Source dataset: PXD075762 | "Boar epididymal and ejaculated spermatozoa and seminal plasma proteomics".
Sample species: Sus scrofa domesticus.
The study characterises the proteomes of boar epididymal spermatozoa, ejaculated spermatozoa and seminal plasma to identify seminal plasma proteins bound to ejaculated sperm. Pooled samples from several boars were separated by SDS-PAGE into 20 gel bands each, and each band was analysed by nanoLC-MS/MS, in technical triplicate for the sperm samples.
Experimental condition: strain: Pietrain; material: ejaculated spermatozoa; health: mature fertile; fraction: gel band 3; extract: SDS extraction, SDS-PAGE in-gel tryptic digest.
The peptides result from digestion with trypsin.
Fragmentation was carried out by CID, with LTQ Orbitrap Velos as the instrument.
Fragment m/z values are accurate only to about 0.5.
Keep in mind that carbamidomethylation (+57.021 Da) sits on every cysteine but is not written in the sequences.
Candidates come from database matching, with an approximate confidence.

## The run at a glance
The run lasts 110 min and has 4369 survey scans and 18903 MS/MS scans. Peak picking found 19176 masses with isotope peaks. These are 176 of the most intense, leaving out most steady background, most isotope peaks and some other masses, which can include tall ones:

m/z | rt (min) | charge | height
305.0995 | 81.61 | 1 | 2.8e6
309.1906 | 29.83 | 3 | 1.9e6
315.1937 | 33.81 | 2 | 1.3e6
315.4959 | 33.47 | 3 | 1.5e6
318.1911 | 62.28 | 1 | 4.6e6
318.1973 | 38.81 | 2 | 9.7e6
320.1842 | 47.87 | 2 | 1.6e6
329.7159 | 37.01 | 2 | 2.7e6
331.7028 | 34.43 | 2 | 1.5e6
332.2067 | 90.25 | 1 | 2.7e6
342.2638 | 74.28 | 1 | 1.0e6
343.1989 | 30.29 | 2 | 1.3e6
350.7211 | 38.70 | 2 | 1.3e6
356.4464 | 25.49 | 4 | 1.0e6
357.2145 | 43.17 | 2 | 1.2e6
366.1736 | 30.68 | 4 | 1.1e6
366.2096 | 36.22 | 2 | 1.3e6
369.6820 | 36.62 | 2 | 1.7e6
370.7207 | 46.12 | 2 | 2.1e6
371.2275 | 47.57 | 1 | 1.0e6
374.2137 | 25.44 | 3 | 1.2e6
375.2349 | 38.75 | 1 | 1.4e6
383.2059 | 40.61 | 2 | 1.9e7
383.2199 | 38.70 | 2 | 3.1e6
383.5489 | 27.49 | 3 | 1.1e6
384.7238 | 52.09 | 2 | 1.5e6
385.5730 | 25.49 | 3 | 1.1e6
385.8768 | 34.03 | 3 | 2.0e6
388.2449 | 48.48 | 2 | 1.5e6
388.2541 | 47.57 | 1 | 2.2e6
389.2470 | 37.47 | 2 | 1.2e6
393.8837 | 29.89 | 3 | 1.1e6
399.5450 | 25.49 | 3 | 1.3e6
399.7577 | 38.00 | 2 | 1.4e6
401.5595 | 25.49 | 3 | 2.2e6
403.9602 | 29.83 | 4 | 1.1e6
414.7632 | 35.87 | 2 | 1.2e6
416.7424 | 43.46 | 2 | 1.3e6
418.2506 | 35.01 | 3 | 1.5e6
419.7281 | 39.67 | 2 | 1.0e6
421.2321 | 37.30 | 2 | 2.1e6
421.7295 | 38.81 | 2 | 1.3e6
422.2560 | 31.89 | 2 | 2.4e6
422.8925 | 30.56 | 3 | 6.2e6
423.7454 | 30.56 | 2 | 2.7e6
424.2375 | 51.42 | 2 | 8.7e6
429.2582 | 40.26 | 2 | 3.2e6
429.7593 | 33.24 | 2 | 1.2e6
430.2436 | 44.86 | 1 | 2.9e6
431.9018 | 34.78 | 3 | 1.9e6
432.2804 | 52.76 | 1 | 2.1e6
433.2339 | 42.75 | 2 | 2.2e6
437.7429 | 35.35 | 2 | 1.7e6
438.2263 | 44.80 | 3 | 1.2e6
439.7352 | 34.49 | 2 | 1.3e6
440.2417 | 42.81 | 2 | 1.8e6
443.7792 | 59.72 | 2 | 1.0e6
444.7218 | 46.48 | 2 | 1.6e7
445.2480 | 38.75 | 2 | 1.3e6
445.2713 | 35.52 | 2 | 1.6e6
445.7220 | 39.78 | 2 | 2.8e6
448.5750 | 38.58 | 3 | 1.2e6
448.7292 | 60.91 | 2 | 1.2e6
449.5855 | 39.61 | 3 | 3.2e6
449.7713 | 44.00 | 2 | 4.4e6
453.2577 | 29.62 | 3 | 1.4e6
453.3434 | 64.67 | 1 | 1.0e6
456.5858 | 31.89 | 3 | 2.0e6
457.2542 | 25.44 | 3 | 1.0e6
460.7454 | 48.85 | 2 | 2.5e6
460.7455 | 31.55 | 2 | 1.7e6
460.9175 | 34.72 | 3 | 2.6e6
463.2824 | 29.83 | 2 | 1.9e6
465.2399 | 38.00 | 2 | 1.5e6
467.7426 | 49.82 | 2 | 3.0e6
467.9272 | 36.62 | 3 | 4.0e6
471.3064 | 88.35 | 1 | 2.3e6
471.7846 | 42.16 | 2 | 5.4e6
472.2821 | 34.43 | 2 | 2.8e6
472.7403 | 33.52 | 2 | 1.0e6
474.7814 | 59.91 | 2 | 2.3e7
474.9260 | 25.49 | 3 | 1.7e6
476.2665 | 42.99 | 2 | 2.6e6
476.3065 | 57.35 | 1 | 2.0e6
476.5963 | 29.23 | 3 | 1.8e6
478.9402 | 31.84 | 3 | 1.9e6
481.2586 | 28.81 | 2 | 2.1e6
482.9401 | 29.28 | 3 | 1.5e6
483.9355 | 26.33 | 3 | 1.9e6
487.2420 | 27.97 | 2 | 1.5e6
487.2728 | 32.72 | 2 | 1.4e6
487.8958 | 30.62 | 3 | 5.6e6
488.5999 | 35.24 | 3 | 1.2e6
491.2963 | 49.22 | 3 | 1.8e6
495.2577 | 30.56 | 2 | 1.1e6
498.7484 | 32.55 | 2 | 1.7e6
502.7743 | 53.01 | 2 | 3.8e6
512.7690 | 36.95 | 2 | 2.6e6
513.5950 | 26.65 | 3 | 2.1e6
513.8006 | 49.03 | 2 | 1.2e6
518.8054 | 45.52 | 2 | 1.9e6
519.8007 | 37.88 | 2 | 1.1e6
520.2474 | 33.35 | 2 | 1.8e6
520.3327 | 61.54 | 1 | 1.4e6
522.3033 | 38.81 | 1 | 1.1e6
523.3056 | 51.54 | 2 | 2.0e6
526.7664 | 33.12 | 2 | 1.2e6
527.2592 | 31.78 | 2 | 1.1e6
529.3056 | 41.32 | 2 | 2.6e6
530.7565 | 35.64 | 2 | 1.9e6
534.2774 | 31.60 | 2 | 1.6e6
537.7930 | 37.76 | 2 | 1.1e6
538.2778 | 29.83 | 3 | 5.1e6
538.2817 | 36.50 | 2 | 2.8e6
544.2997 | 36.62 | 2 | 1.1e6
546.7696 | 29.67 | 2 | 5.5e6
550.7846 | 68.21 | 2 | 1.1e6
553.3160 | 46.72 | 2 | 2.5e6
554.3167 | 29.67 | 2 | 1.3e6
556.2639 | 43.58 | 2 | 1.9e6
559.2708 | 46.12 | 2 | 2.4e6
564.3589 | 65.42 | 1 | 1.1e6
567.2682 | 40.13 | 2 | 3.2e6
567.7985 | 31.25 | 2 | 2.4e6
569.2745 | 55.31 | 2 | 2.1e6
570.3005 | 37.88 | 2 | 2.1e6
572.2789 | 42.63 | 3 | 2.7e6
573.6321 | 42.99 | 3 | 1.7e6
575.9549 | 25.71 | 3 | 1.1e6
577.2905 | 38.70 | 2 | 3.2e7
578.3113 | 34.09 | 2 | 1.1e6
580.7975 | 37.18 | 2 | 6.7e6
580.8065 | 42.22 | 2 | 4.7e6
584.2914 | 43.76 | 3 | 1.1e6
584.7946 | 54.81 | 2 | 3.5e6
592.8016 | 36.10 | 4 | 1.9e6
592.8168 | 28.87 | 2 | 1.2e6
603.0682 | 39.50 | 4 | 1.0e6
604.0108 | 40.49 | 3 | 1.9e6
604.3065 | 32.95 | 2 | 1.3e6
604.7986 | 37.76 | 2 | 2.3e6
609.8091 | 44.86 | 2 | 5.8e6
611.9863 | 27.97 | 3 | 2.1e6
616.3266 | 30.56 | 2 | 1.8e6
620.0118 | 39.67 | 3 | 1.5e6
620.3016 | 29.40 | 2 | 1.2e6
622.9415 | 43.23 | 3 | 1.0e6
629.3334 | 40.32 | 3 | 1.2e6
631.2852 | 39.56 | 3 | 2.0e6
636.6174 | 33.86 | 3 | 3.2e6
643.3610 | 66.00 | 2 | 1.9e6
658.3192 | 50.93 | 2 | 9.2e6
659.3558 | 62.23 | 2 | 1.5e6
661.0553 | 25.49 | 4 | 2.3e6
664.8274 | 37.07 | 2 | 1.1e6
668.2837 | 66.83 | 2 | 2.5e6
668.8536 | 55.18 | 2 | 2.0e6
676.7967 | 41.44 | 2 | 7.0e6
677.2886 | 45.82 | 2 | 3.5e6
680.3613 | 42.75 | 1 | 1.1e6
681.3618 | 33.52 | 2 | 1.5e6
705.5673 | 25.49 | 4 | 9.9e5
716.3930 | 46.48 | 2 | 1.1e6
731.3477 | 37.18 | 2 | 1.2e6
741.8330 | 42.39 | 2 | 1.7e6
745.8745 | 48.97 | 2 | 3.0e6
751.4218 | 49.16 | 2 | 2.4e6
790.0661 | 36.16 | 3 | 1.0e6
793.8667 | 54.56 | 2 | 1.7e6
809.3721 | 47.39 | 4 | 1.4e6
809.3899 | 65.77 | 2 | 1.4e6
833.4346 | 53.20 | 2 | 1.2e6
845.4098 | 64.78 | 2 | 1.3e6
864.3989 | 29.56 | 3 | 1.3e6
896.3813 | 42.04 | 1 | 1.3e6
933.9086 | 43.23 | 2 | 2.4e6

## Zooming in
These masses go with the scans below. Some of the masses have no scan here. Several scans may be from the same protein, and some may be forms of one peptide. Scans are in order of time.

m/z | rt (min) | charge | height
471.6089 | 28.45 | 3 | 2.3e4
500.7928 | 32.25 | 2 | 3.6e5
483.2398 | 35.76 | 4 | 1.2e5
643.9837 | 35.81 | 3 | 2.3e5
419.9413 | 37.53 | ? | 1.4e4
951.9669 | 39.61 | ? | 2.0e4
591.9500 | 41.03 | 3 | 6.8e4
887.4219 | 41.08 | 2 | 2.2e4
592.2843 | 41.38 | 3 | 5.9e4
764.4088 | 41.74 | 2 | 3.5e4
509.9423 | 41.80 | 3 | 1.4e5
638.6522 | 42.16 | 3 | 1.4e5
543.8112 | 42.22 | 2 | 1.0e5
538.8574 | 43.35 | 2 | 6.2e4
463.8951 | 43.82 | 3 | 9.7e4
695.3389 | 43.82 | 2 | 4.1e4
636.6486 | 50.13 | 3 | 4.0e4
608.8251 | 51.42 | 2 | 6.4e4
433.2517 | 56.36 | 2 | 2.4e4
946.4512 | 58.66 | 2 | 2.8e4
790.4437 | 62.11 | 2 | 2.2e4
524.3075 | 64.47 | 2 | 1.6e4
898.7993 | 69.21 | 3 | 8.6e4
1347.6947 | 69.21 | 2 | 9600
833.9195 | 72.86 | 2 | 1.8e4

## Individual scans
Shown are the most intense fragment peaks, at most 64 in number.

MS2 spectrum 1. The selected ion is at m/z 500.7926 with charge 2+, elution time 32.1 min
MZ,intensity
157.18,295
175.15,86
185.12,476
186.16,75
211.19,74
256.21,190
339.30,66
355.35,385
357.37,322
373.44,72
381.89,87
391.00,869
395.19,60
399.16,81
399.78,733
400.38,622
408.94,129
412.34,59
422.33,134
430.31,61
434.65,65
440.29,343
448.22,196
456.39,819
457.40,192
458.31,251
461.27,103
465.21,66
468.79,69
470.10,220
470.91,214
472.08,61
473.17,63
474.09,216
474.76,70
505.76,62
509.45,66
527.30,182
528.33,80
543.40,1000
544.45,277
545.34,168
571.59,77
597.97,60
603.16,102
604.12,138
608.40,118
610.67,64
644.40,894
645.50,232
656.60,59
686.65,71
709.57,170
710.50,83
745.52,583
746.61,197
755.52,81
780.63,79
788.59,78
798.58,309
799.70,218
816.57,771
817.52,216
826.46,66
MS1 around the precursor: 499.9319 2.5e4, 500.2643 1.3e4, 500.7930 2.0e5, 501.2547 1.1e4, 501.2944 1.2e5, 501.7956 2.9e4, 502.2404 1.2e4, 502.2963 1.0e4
Top candidate: ALATTSPLAR
Certainty: confident, 99%
Source protein: Uncharacterized protein (A0A286ZM55)
Peak labels: 175.15 [y1+] | 456.39 [y4+] | 543.40 [y5+] | 644.40 [y6+] | 745.52 [y7+] | 373.44 [y7++] | 816.57 [y8+] | 408.94 [y8++] | 185.12 [b2+] | 256.21 [b3+] | 357.37 [b4+] | 458.31 [b5+] | 755.52 [b8+] | 826.46 [b9+] | 339.30 [b4-H2O+] | 440.29 [b5-H2O+] | 527.30 [b6-H2O+] | 430.31 [a5+] | 157.18 [a2+ or y1-H2O+] | 457.40 [y4+ isotope] | 528.33 [b6-H2O+ isotope] | 544.45 [y5+ isotope] | 645.50 [y6+ isotope] | 746.61 [y7+ isotope] | 817.52 [y8+ isotope]

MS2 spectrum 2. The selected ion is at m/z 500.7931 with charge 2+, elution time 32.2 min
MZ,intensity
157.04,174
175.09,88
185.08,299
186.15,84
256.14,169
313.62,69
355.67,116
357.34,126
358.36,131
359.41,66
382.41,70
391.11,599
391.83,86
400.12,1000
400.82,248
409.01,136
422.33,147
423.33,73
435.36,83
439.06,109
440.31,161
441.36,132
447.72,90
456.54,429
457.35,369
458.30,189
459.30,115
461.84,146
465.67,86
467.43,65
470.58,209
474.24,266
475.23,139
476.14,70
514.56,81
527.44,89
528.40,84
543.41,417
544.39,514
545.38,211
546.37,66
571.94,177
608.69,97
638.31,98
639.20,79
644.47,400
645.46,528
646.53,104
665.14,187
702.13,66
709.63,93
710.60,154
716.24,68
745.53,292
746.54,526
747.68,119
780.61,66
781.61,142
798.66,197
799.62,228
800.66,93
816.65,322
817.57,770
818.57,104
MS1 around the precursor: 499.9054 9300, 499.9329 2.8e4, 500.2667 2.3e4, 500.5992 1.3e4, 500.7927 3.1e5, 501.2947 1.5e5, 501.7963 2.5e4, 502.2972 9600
The same precursor as scan 1 and at about the same time. Shared peaks include that scan's b3+, b4+, y1+, y5+, y6+, y7+, y8+ and y8++.
Top candidate: ALATTSPLAR
Certainty: confident, 99%
Source protein: Uncharacterized protein (A0A286ZM55)
Peak labels: 175.09 [y1+] | 543.41 [y5+] | 644.47 [y6+] | 745.53 [y7+] | 816.65 [y8+] | 409.01 [y8++] | 185.08 [b2+] | 256.14 [b3+] | 357.34 [b4+] | 440.31 [b5-H2O+] | 527.44 [b6-H2O+] | 456.54 [y4+ or y9-H2O++]

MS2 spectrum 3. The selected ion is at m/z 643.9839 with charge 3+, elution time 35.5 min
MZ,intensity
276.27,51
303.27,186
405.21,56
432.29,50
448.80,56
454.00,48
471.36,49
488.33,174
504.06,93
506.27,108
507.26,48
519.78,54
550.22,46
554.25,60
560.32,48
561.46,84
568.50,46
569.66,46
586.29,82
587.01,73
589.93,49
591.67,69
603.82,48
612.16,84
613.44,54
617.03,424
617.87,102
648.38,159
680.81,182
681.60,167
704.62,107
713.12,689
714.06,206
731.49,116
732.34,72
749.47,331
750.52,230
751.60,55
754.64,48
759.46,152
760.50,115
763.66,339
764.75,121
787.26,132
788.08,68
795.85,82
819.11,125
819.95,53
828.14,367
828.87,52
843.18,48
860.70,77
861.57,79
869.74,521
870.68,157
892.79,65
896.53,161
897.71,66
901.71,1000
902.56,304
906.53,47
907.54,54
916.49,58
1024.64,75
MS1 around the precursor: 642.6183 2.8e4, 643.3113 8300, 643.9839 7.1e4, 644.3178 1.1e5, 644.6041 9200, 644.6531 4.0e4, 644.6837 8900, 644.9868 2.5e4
Top candidate: KFETPGVM[Oxidation]QFTSEEKR
Certainty: confident, 99%
Source protein: 2-oxoglutarate dehydrogenase complex component E1 (A0A480IZC4)
Peak labels: 303.27 [y2+] | 432.29 [y3+] | 561.46 [y4+] | 648.38 [y5+] | 749.47 [y6+] | 896.53 [y7+] | 448.80 [y7++] | 1024.64 [y8+] | 713.12 [y12++] | 763.66 [y13++] | 828.14 [y14++] | 901.71 [y15++] | 276.27 [b2+] | 405.21 [b3+] | 506.27 [b4+] | 759.46 [b7+] | 906.53 [b8+] | 454.00 [b8++] | 819.11 [y14-H2O++] | 488.33 [b4-H2O+] | 869.74 [b15-H2O++] | 586.29 [y9++ or b5-NH3+] | 731.49 [a7+ or y6-H2O+] | 507.26 [b4+ isotope] | 897.71 [y7+ isotope]

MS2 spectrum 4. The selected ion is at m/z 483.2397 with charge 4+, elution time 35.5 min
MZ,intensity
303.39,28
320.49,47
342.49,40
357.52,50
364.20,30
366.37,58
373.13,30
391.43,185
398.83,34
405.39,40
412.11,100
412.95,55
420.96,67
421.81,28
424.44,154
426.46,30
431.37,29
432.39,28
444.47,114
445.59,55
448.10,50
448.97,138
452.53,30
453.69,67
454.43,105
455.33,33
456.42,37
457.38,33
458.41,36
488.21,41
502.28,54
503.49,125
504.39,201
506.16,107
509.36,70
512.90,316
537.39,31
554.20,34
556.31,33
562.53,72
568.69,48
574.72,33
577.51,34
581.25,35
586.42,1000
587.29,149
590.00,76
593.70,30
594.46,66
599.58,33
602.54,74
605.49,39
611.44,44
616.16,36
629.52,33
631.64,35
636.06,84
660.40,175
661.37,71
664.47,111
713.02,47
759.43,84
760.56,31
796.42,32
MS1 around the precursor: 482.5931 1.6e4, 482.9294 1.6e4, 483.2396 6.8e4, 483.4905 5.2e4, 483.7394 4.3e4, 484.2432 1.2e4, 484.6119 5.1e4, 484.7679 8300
Same neutral mass as scan 3, at another charge and at about the same time. Shared peaks include that scan's b4+, b7+ and y7++.
Top candidate: KFETPGVM[Oxidation]QFTSEEKR
Certainty: confident, 99%
Source protein: 2-oxoglutarate dehydrogenase complex component E1 (A0A480IZC4)
Peak labels: 448.97 [y7++] | 512.90 [y8++] | 586.42 [y9++] | 391.43 [y9+++] | 636.06 [y10++] | 424.44 [y10+++] | 664.47 [y11++] | 506.16 [b4+] | 660.40 [b6+] | 759.43 [b7+] | 661.37 [b6+ isotope] | 760.56 [b7+ isotope]

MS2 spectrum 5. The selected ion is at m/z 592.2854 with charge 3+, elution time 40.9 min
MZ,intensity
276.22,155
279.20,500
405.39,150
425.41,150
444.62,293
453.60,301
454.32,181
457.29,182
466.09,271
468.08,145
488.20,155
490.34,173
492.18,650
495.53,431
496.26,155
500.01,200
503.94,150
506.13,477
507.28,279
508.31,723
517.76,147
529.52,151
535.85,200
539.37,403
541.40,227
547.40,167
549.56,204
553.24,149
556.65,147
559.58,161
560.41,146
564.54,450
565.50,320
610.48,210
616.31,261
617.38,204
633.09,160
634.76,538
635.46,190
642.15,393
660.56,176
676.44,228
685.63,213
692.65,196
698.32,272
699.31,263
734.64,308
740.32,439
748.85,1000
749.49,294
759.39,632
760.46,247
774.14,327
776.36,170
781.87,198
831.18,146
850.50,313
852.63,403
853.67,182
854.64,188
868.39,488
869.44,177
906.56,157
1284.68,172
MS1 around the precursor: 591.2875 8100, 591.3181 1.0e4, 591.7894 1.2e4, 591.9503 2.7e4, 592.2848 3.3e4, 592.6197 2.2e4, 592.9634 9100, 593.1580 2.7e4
Top candidate: KFETPGVM[Oxidation]QFTSEEK isolated at M+1
Certainty: probable, 95%
Source protein: 2-oxoglutarate dehydrogenase complex component E1 (A0A480IZC4)
Peak labels: 492.18 [y4+] | 740.32 [y6+] | 868.39 [y7+] | 508.31 [y8++] | 634.76 [y11++] | 506.13 [b4+] | 759.39 [b7+] | 906.56 [b8+] | 453.60 [b8++] | 517.76 [b9++] | 642.15 [b11++] | 488.20 [b4-H2O+] | 276.22 [y2+ or b2+] | 676.44 [b12-H2O++ or y12-H2O++] | 685.63 [y12++ or b12++] | 760.46 [b7+ isotope] | 869.44 [y7+ isotope]

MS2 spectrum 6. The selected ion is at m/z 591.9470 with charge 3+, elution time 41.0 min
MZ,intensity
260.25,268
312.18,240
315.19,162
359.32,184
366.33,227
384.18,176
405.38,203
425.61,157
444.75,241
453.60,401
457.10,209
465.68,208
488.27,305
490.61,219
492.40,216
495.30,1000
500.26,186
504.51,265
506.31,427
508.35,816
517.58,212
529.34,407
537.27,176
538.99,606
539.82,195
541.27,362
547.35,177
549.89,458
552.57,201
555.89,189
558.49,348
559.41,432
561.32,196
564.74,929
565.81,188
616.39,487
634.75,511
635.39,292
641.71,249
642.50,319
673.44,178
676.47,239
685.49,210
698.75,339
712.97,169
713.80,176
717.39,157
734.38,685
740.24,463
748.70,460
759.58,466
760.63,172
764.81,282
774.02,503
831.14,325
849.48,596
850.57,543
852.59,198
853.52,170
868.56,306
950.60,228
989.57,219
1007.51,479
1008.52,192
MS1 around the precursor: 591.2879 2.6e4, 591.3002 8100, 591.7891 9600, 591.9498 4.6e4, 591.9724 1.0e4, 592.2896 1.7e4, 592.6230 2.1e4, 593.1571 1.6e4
Compared with scan 4, the neutral mass is about 156.11 Da lighter. Shared peaks include that scan's b4+ and b7+. Moved by the same mass, divided by the ion's charge: that scan's y9++ to 508.35 (y8++ here).
Top candidate: KFETPGVM[Oxidation]QFTSEEK
Certainty: probable, 90%
Source protein: 2-oxoglutarate dehydrogenase complex component E1 (A0A480IZC4)
Peak labels: 492.40 [y4+] | 740.24 [y6+] | 868.56 [y7+] | 508.35 [y8++] | 634.75 [y11++] | 506.31 [b4+] | 759.58 [b7+] | 405.38 [b3+ or y3+] | 676.47 [b12-H2O++ or y12-H2O++] | 685.49 [y12++ or b12++] | 760.63 [b7+ isotope]

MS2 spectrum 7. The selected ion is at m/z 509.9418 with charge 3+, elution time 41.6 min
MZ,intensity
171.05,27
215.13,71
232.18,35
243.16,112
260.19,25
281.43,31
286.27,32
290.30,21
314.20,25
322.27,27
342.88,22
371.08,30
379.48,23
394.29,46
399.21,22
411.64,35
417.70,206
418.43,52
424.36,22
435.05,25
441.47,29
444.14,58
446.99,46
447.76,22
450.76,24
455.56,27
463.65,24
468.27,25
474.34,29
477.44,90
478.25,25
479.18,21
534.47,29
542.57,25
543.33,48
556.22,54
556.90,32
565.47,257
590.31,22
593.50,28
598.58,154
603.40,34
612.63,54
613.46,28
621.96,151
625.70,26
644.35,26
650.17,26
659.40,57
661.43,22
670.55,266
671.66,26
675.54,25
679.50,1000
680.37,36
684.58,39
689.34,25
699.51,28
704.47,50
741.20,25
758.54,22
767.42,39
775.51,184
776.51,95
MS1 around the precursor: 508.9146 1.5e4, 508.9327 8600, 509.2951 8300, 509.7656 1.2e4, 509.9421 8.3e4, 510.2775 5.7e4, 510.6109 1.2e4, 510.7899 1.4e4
Top candidate: GIDLTQIKGTGPDGR
Certainty: confident, 99%
Source protein: Acetyltransferase component of pyruvate dehydrogenase complex (A0A8D2A4H4)
Peak labels: 232.18 [y2+] | 659.40 [y7+] | 565.47 [y11++] | 621.96 [y12++] | 679.50 [y13++] | 171.05 [b2+] | 286.27 [b3+] | 399.21 [b4+] | 670.55 [y13-H2O++]

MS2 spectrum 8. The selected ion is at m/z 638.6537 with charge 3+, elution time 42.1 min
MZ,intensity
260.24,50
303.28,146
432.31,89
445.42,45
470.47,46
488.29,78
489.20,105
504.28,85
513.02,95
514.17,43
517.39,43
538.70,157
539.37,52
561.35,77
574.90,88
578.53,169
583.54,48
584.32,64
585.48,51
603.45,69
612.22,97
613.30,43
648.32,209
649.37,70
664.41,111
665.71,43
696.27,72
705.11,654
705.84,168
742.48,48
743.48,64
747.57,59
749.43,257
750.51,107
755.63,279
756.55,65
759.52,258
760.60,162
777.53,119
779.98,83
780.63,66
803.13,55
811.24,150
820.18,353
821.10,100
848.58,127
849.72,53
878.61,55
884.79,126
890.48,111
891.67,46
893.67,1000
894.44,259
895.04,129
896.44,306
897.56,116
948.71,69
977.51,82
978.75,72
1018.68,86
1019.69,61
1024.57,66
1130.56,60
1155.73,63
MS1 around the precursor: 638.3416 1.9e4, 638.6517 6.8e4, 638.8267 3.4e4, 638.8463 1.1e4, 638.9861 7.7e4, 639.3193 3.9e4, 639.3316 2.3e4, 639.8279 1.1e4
Against scan 4, the neutral mass is about 15.99 Da lighter. The peaks in common include scan 4's b7+ and y8++. Moved by the same mass, divided by the ion's charge: that scan's y9++ to 578.53.
Top candidate: KFETPGVMQFTSEEKR
Certainty: confident, 99%
Source protein: 2-oxoglutarate dehydrogenase complex component E1 (A0A480IZC4)
Peak labels: 303.28 [y2+] | 432.31 [y3+] | 561.35 [y4+] | 648.32 [y5+] | 749.43 [y6+] | 896.44 [y7+] | 1024.57 [y8+] | 513.02 [y8++] | 1155.73 [y9+] | 578.53 [y9++] | 705.11 [y12++] | 755.63 [y13++] | 820.18 [y14++] | 893.67 [y15++] | 603.45 [b5+] | 759.52 [b7+] | 890.48 [b8+] | 1018.68 [b9+] | 583.54 [b10++] | 488.29 [b4-H2O+] | 489.20 [b4-NH3+] | 649.37 [y5+ isotope] | 750.51 [y6+ isotope] | 760.60 [b7+ isotope] | 891.67 [b8+ isotope] | 897.56 [y7+ isotope] | 1019.69 [b9+ isotope]

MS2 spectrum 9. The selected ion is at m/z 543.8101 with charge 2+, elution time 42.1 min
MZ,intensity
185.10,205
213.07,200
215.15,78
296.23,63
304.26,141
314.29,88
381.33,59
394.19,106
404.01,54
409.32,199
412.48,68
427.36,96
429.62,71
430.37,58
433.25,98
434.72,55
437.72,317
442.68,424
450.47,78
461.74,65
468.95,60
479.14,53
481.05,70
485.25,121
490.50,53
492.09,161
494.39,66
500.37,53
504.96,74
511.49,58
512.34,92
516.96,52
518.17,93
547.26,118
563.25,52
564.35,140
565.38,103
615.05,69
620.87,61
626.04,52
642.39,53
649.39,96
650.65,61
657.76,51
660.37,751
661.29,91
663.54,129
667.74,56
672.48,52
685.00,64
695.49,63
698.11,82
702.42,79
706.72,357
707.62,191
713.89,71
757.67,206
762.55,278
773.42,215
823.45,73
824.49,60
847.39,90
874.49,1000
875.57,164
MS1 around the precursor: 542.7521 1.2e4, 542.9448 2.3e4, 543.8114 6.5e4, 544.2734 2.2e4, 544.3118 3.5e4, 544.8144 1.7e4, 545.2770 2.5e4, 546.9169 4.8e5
Top candidate: VITLINEER
Certainty: confident, 99%
Source protein: Thioredoxin domain-containing protein 3 (A0A4X1URH2)
Peak labels: 304.26 [y2+] | 433.25 [y3+] | 547.26 [y4+] | 660.37 [y5+] | 773.42 [y6+] | 874.49 [y7+] | 437.72 [y7++] | 494.39 [y8++] | 213.07 [b2+] | 314.29 [b3+] | 427.36 [b4+] | 642.39 [y5-H2O+] | 296.23 [b3-H2O+] | 409.32 [b4-H2O+] | 185.10 [a2+] | 661.29 [y5+ isotope] | 875.57 [y7+ isotope]

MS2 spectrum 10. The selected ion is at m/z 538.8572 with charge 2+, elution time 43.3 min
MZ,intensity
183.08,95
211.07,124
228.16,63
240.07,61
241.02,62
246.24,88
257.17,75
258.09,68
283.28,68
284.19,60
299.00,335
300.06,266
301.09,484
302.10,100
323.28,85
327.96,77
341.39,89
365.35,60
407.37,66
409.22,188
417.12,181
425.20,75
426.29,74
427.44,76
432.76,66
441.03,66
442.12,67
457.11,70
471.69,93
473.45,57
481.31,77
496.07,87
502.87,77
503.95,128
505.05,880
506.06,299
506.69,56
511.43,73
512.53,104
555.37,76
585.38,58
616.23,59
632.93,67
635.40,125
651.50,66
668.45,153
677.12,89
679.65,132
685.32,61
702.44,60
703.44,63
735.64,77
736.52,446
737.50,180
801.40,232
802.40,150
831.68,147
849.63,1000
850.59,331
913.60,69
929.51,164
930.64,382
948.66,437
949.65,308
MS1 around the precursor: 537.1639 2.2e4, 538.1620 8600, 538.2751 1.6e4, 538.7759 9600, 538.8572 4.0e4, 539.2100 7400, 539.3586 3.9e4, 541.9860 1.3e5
Top candidate: KVITLLYVK
Certainty: confident, 99%
Source protein: Uncharacterized protein (A0A286ZM55)
Peak labels: 246.24 [y2+] | 409.22 [y3+] | 635.40 [y5+] | 736.52 [y6+] | 849.63 [y7+] | 948.66 [y8+] | 341.39 [b3+] | 555.37 [b5+] | 668.45 [b6+] | 831.68 [b7+] | 930.64 [b8+] | 211.07 [b2-NH3+] | 323.28 [b3-H2O+] | 651.50 [b6-NH3+] | 913.60 [b8-NH3+] | 737.50 [y6+ isotope] | 850.59 [y7+ isotope] | 949.65 [y8+ isotope]

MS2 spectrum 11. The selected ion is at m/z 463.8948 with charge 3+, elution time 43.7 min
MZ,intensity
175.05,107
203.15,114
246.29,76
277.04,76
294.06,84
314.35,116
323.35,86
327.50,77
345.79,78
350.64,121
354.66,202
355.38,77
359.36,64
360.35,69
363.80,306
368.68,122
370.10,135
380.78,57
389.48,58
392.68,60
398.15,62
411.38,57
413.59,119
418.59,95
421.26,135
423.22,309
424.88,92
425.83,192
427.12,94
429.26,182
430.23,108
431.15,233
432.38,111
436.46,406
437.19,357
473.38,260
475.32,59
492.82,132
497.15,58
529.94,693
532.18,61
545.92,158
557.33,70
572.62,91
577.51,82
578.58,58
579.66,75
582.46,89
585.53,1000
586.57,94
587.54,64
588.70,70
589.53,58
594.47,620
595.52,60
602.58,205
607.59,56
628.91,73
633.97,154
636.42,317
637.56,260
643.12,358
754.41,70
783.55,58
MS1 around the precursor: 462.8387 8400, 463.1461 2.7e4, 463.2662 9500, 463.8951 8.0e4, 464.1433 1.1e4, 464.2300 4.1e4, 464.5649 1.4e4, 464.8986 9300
Top candidate: DSEM[Oxidation]KFYNLVK
Certainty: confident, 99%
Source protein: Uncharacterized protein (A0A286ZM55)
Peak labels: 246.29 [y2+] | 359.36 [y3+] | 473.38 [y4+] | 636.42 [y5+] | 783.55 [y6+] | 529.94 [y8++] | 594.47 [y9++] | 425.83 [y10+++] | 203.15 [b2+] | 754.41 [b6+] | 572.62 [b9++] | 368.68 [b6-H2O++] | 175.05 [a2+]

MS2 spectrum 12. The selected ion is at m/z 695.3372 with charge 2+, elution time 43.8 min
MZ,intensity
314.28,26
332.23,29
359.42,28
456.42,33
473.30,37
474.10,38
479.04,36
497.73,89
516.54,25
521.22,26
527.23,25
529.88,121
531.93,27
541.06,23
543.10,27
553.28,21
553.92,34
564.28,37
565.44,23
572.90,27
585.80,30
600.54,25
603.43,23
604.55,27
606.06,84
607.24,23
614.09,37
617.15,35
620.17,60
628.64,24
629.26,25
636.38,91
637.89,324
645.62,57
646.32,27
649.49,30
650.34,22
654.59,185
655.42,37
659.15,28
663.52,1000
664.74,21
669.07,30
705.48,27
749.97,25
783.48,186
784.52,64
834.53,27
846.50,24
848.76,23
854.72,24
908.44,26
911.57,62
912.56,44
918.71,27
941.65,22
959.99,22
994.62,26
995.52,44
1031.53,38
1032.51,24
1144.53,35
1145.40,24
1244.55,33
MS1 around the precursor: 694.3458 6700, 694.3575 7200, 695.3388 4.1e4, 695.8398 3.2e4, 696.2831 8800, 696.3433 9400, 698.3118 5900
Same neutral mass as scan 11, in a different charge state and at about the same time. The peaks in common include that scan's y3+, y4+, y5+, y6+ and y8++.
Top candidate: DSEM[Oxidation]KFYNLVK
Certainty: confident, 99%
Source protein: Uncharacterized protein (A0A286ZM55)
Peak labels: 359.42 [y3+] | 473.30 [y4+] | 636.38 [y5+] | 783.48 [y6+] | 911.57 [y7+] | 529.88 [y8++] | 637.89 [y10++] | 332.23 [b3+] | 1031.53 [b8+] | 1144.53 [b9+] | 784.52 [y6+ isotope] | 912.56 [y7+ isotope] | 1032.51 [b8+ isotope] | 1145.40 [b9+ isotope]

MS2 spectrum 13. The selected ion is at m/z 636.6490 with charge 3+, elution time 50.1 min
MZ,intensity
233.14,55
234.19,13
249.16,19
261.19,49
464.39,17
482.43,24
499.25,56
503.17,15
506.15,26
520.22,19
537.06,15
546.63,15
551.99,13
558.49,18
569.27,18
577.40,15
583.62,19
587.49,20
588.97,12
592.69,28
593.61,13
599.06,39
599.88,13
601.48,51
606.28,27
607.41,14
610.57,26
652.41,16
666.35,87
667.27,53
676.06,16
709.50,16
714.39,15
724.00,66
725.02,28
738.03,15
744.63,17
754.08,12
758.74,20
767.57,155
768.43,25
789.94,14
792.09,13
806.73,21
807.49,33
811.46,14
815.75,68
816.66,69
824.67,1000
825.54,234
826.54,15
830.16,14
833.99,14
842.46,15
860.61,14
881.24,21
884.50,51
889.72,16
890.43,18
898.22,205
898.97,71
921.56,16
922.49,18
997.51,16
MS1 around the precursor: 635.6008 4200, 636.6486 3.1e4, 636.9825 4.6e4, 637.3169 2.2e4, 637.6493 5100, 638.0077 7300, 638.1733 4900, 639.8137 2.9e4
Top candidate: IFNSDGPQKDCVWTIK
Certainty: confident, 99%
Source protein: Carbohydrate-binding protein AWN (P26776)
Peak labels: 666.35 [y11++] | 724.00 [y12++] | 767.57 [y13++] | 824.67 [y14++] | 898.22 [y15++] | 599.06 [y15+++] | 261.19 [b2+] | 233.14 [a2+] | 606.28 [a6+]

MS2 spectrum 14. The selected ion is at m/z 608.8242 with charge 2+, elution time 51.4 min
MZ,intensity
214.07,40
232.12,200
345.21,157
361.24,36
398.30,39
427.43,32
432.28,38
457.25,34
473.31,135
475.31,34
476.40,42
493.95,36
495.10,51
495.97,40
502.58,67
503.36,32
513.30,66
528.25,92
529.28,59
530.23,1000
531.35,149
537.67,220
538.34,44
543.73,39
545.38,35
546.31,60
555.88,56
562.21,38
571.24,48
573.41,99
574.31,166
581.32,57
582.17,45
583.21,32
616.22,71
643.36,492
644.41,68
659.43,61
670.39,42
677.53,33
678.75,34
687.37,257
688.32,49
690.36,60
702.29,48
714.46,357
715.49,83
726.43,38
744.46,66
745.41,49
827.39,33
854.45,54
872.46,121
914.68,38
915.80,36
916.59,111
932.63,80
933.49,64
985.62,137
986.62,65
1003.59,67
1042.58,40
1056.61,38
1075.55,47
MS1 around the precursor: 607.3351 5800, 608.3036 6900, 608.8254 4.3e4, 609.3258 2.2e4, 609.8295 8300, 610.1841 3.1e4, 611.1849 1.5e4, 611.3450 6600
Top candidate: AAAAW[Dioxidation]ALGQIGR
Certainty: probable, 90%
Source protein: Sperm-associated antigen 6 (A0A8D1RJK4)
Peak labels: 232.12 [y2+] | 345.21 [y3+] | 473.31 [y4+] | 530.23 [y5+] | 643.36 [y6+] | 714.46 [y7+] | 932.63 [y8+] | 1003.59 [y9+] | 537.67 [y10++] | 573.41 [y11++] | 574.31 [b6+] | 687.37 [b7+] | 744.46 [b8+] | 872.46 [b9+] | 985.62 [b10+] | 1042.58 [b11+] | 513.30 [y5-NH3+] | 1056.61 [y10-H2O+] | 726.43 [b8-H2O+] | 854.45 [b9-H2O+] | 475.31 [a5+] | 546.31 [a6+] | 659.43 [a7+] | 531.35 [y5+ isotope] | 644.41 [y6+ isotope] | 688.32 [b7+ isotope] | 715.49 [y7+ isotope]

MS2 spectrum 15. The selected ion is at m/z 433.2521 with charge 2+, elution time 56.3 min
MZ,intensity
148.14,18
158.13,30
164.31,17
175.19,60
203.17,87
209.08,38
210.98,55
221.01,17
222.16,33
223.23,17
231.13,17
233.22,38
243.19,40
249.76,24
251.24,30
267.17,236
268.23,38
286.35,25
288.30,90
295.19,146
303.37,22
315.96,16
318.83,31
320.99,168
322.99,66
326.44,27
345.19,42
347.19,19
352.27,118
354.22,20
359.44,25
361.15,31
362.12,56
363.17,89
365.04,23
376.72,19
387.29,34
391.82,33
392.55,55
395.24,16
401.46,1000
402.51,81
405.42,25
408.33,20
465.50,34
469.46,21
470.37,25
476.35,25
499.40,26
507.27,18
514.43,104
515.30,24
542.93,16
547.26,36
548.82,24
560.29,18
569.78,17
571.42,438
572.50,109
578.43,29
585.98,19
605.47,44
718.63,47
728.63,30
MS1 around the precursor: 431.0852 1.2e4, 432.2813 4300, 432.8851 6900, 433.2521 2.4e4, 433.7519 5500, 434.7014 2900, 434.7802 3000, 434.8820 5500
Top candidate: M[Oxidation]FGLILR
Certainty: probable, 95%
Source protein: Uncharacterized protein (A0A286ZM55)
Peak labels: 175.19 [y1+] | 288.30 [y2+] | 401.46 [y3+] | 514.43 [y4+] | 571.42 [y5+] | 718.63 [y6+] | 295.19 [b2+] | 352.27 [b3+] | 578.43 [b5+] | 158.13 [y1-NH3+] | 267.17 [a2+] | 402.51 [y3+ isotope] | 515.30 [y4+ isotope] | 572.50 [y5+ isotope]

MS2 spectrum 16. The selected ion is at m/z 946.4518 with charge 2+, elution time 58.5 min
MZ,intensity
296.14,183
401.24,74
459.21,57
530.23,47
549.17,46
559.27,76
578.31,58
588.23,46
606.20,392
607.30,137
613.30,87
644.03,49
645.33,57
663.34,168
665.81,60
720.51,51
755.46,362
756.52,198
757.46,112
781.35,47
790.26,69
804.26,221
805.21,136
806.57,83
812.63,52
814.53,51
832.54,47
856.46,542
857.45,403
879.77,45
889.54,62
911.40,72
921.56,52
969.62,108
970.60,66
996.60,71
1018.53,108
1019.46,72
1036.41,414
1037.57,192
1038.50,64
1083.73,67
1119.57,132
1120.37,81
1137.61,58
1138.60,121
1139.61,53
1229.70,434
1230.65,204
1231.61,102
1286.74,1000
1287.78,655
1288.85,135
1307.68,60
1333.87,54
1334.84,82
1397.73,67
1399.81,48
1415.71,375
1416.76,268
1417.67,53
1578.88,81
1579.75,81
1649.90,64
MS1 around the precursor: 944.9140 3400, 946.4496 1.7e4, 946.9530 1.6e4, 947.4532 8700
Top candidate: DPTYEGPYITPVGEEPK
Certainty: confident, 99%
Source protein: Uncharacterized protein (F1SP87)
Peak labels: 559.27 [y5+] | 755.46 [y7+] | 856.46 [y8+] | 969.62 [y9+] | 1229.70 [y11+] | 1286.74 [y12+] | 644.03 [y12++] | 1415.71 [y13+] | 1578.88 [y14+] | 606.20 [b5+] | 663.34 [b6+] | 1036.41 [b9+] | 1137.61 [b10+] | 1333.87 [b12+] | 1397.73 [y13-H2O+] | 296.14 [b3-H2O+] | 459.21 [b4-H2O+] | 588.23 [b5-H2O+] | 645.33 [b6-H2O+] | 1018.53 [b9-H2O+] | 1119.57 [b10-H2O+] | 578.31 [a5+] | 607.30 [b5+ isotope] | 756.52 [y7+ isotope] | 970.60 [y9+ isotope] | 1019.46 [b9-H2O+ isotope] | 1037.57 [b9+ isotope] | 1120.37 [b10-H2O+ isotope] | 1230.65 [y11+ isotope] | 1287.78 [y12+ isotope] | 1416.76 [y13+ isotope] | 1579.75 [y14+ isotope]

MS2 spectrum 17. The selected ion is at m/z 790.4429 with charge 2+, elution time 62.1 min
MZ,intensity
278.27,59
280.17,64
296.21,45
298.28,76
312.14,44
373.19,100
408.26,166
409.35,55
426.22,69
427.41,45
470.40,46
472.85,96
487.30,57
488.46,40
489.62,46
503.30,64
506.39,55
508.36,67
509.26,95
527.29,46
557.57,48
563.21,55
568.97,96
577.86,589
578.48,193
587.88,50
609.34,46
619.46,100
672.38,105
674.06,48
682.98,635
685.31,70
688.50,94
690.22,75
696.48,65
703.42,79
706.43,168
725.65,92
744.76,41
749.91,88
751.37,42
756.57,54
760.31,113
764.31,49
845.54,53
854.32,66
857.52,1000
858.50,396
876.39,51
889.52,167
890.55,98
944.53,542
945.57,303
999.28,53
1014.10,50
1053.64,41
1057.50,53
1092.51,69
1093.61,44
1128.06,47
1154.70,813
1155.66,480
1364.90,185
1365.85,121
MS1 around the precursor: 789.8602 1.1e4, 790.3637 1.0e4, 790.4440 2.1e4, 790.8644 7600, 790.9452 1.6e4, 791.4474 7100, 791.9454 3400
Top candidate: QSPLPLSPGSLSAVAR
Certainty: confident, 99%
Source protein: 2-oxoglutarate dehydrogenase complex component E1 (A0A480IZC4)
Peak labels: 503.30 [y5+] | 703.42 [y7+] | 760.31 [y8+] | 857.52 [y9+] | 944.53 [y10+] | 472.85 [y10++] | 1154.70 [y12+] | 577.86 [y12++] | 1364.90 [y14+] | 682.98 [y14++] | 426.22 [b4+] | 568.97 [y12-H2O++] | 296.21 [b3-NH3+] | 408.26 [b4-H2O+] | 506.39 [b5-NH3+] | 619.46 [b6-NH3+] | 706.43 [b7-NH3+] | 858.50 [y9+ isotope] | 945.57 [y10+ isotope] | 1155.66 [y12+ isotope] | 1365.85 [y14+ isotope]

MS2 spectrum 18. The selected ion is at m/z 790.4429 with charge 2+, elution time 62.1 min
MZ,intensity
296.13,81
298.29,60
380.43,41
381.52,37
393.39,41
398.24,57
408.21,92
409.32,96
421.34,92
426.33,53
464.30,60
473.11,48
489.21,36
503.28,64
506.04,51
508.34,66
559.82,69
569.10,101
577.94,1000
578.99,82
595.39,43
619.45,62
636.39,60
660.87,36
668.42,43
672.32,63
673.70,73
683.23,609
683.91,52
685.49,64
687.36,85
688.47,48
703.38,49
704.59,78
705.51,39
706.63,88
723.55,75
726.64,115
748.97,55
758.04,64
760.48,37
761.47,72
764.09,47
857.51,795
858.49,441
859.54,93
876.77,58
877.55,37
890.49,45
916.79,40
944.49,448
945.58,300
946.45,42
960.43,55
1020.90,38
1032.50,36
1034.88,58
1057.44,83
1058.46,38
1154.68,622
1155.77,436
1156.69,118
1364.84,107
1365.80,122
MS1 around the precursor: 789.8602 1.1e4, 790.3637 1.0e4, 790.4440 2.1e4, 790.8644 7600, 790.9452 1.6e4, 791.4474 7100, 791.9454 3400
Same precursor as scan 17 and at about the same time. Shared peaks include that scan's y7+, y8+, y9+, y10+, y12+, y12++, y14+ and y14++.
Top candidate: QSPLPLSPGSLSAVAR
Certainty: confident, 99%
Source protein: 2-oxoglutarate dehydrogenase complex component E1 (A0A480IZC4)
Peak labels: 503.28 [y5+] | 703.38 [y7+] | 760.48 [y8+] | 857.51 [y9+] | 944.49 [y10+] | 1057.44 [y11+] | 1154.68 [y12+] | 577.94 [y12++] | 1364.84 [y14+] | 683.23 [y14++] | 726.64 [y15++] | 426.33 [b4+] | 636.39 [b6+] | 723.55 [b7+] | 685.49 [y7-H2O+] | 569.10 [y12-H2O++] | 296.13 [b3-NH3+] | 408.21 [b4-H2O+] | 409.32 [b4-NH3+] | 619.45 [b6-NH3+] | 858.49 [y9+ isotope] | 945.58 [y10+ isotope] | 1058.46 [y11+ isotope] | 1155.77 [y12+ isotope]

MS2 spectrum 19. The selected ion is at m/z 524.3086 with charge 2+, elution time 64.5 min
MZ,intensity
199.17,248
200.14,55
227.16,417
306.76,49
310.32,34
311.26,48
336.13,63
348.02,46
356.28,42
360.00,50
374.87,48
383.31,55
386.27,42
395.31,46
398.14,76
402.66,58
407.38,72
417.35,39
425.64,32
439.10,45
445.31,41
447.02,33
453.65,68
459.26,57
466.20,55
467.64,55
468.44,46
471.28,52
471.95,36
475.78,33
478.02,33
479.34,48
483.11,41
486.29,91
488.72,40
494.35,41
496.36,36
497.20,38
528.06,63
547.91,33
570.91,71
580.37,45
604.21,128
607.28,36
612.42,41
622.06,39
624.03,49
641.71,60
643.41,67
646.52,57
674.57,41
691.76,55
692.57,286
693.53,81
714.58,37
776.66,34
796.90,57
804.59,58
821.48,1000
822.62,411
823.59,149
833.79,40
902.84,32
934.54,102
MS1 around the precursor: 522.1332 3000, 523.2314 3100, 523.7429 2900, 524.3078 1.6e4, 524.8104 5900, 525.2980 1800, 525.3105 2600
Top candidate: ILEN[Deamidated]GLLFK
Certainty: confident, 98%
Source protein: Glycerol-3-phosphate dehydrogenase [NAD(+)] (A0A8D0YWL6)
Peak labels: 407.38 [y3+] | 692.57 [y6+] | 821.48 [y7+] | 934.54 [y8+] | 227.16 [b2+] | 356.28 [b3+] | 471.28 [b4+] | 199.17 [a2+] | 693.53 [y6+ isotope] | 822.62 [y7+ isotope]

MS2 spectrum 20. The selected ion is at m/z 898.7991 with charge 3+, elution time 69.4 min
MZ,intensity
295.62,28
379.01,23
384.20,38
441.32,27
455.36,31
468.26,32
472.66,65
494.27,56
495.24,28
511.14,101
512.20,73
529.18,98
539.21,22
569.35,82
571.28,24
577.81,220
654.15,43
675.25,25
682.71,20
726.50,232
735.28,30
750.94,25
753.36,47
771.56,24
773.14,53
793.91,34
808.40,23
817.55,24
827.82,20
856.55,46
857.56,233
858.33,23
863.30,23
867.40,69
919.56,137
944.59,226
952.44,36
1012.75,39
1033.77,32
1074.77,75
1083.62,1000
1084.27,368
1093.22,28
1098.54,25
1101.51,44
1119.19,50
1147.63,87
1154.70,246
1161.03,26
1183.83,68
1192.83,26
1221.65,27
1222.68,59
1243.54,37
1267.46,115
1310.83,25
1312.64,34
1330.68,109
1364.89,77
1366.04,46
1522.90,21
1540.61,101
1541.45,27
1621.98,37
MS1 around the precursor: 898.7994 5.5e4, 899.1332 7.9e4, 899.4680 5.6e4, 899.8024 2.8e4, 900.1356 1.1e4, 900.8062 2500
Compared with scan 17, this peptide measures about 1114.50 Da heavier. The peaks in common include that scan's y9+, y10+, y12+, y12++ and y14+. Moved by the same mass: that scan's b4+ to 1540.61 (b16+ here).
Top candidate: NTNAGAPPGTAYQSPLPLSPGSLSAVAR
Certainty: probable, 90%
Source protein: 2-oxoglutarate dehydrogenase complex component E1 (A0A480IZC4)
Peak labels: 857.56 [y9+] | 944.59 [y10+] | 1154.70 [y12+] | 577.81 [y12++] | 1364.89 [y14+] | 726.50 [y15++] | 1083.62 [y22++] | 1119.19 [y23++] | 1147.63 [y24++] | 952.44 [b11+] | 1243.54 [b13+] | 1330.68 [b14+] | 1540.61 [b16+] | 919.56 [b19++] | 384.20 [b4-NH3+] | 511.14 [b6-H2O+] | 1098.54 [b12-NH3+] | 1312.64 [b14-H2O+] | 529.18 [b6+ or y11++] | 1366.04 [y14+ isotope] | 1541.45 [b16+ isotope]

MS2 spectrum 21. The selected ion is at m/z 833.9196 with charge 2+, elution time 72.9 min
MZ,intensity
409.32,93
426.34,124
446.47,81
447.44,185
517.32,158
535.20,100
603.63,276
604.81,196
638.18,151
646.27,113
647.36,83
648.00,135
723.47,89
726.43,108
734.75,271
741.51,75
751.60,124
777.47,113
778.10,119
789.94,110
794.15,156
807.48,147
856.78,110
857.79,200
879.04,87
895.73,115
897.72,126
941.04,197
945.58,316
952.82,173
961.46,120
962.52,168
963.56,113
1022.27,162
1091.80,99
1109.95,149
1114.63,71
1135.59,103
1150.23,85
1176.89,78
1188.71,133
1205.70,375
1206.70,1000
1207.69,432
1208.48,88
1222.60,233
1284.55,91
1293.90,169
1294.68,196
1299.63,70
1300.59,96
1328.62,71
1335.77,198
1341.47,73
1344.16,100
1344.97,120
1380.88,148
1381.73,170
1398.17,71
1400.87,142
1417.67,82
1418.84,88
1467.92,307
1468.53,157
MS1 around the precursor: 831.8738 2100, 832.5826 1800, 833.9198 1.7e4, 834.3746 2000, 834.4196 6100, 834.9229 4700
Top candidate: SLSSSPFWEEALVSK
Certainty: probable, 90%
Source protein: Uncharacterized protein (A0A286ZM55)
Peak labels: 446.47 [y4+] | 517.32 [y5+] | 646.27 [y6+] | 961.46 [y8+] | 1205.70 [y10+]

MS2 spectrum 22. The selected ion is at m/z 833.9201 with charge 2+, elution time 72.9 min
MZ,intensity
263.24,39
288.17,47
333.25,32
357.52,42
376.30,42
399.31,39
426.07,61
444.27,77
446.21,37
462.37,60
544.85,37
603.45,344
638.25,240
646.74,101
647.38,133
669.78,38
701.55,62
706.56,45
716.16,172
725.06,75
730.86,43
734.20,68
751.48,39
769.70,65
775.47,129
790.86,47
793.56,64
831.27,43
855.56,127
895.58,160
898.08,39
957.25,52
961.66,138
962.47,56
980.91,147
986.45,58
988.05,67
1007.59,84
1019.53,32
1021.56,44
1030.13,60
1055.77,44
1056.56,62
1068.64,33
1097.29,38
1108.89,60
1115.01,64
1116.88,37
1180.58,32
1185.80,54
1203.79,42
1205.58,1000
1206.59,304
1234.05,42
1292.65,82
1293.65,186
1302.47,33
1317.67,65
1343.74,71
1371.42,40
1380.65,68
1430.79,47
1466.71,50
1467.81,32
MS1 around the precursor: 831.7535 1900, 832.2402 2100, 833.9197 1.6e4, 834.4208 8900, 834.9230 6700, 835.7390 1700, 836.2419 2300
The same precursor as scan 21 and at about the same time. Shared peaks include that scan's y4+, y8+ and y10+.
Top candidate: SLSSSPFWEEALVSK
Certainty: confident, 99%
Source protein: Uncharacterized protein (A0A286ZM55)
Peak labels: 333.25 [y3+] | 446.21 [y4+] | 775.47 [y7+] | 961.66 [y8+] | 1205.58 [y10+] | 603.45 [y10++] | 1292.65 [y11+] | 1466.71 [y13+] | 288.17 [b3+] | 462.37 [b5+] | 706.56 [b7+] | 1021.56 [b9+] | 444.27 [b5-H2O+] | 646.74 [y11++ or y6+] | 962.47 [y8+ isotope] | 1206.59 [y10+ isotope] | 1467.81 [y13+ isotope]

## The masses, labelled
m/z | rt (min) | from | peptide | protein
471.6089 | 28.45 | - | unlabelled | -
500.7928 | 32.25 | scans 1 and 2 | ALATTSPLAR | Uncharacterized protein (A0A286ZM55)
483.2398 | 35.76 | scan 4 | KFETPGVM[Oxidation]QFTSEEKR | 2-oxoglutarate dehydrogenase complex component E1 (A0A480IZC4)
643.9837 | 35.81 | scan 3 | KFETPGVM[Oxidation]QFTSEEKR | 2-oxoglutarate dehydrogenase complex component E1 (A0A480IZC4)
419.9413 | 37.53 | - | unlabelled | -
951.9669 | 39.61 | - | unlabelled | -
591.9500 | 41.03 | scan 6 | KFETPGVM[Oxidation]QFTSEEK | 2-oxoglutarate dehydrogenase complex component E1 (A0A480IZC4)
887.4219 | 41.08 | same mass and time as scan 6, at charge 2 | KFETPGVM[Oxidation]QFTSEEK | 2-oxoglutarate dehydrogenase complex component E1 (A0A480IZC4)
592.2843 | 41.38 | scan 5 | KFETPGVM[Oxidation]QFTSEEK isolated at M+1 | 2-oxoglutarate dehydrogenase complex component E1 (A0A480IZC4)
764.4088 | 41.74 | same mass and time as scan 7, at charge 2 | GIDLTQIKGTGPDGR | Acetyltransferase component of pyruvate dehydrogenase complex (A0A8D2A4H4)
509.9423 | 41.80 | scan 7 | GIDLTQIKGTGPDGR | Acetyltransferase component of pyruvate dehydrogenase complex (A0A8D2A4H4)
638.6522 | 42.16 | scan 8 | KFETPGVMQFTSEEKR | 2-oxoglutarate dehydrogenase complex component E1 (A0A480IZC4)
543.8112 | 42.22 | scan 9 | VITLINEER | Thioredoxin domain-containing protein 3 (A0A4X1URH2)
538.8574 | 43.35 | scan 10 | KVITLLYVK | Uncharacterized protein (A0A286ZM55)
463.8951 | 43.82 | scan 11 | DSEM[Oxidation]KFYNLVK | Uncharacterized protein (A0A286ZM55)
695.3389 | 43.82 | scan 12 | DSEM[Oxidation]KFYNLVK | Uncharacterized protein (A0A286ZM55)
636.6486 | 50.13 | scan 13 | IFNSDGPQKDCVWTIK | Carbohydrate-binding protein AWN (P26776)
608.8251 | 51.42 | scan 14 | AAAAW[Dioxidation]ALGQIGR | Sperm-associated antigen 6 (A0A8D1RJK4)
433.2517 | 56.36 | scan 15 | M[Oxidation]FGLILR | Uncharacterized protein (A0A286ZM55)
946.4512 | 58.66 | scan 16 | DPTYEGPYITPVGEEPK | Uncharacterized protein (F1SP87)
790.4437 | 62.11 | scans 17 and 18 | QSPLPLSPGSLSAVAR | 2-oxoglutarate dehydrogenase complex component E1 (A0A480IZC4)
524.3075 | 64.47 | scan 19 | ILEN[Deamidated]GLLFK | Glycerol-3-phosphate dehydrogenase [NAD(+)] (A0A8D0YWL6)
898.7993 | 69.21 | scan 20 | NTNAGAPPGTAYQSPLPLSPGSLSAVAR | 2-oxoglutarate dehydrogenase complex component E1 (A0A480IZC4)
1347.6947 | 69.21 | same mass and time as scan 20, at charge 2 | NTNAGAPPGTAYQSPLPLSPGSLSAVAR | 2-oxoglutarate dehydrogenase complex component E1 (A0A480IZC4)
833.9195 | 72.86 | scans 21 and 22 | SLSSSPFWEEALVSK | Uncharacterized protein (A0A286ZM55)

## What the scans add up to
- Scans 1, 2, 10, 11, 12, 15, 21 and 22: 5 peptides of Uncharacterized protein (A0A286ZM55). These scans cover residues 39-53, 113-119, 432-442 and 552-570 of its 1093 residues.
- Scans 3, 4, 5, 6, 8, 17, 18 and 20: 4 peptides of 2-oxoglutarate dehydrogenase complex component E1 (A0A480IZC4). These scans cover residues 82-109 and 252-267 of its 1038 residues.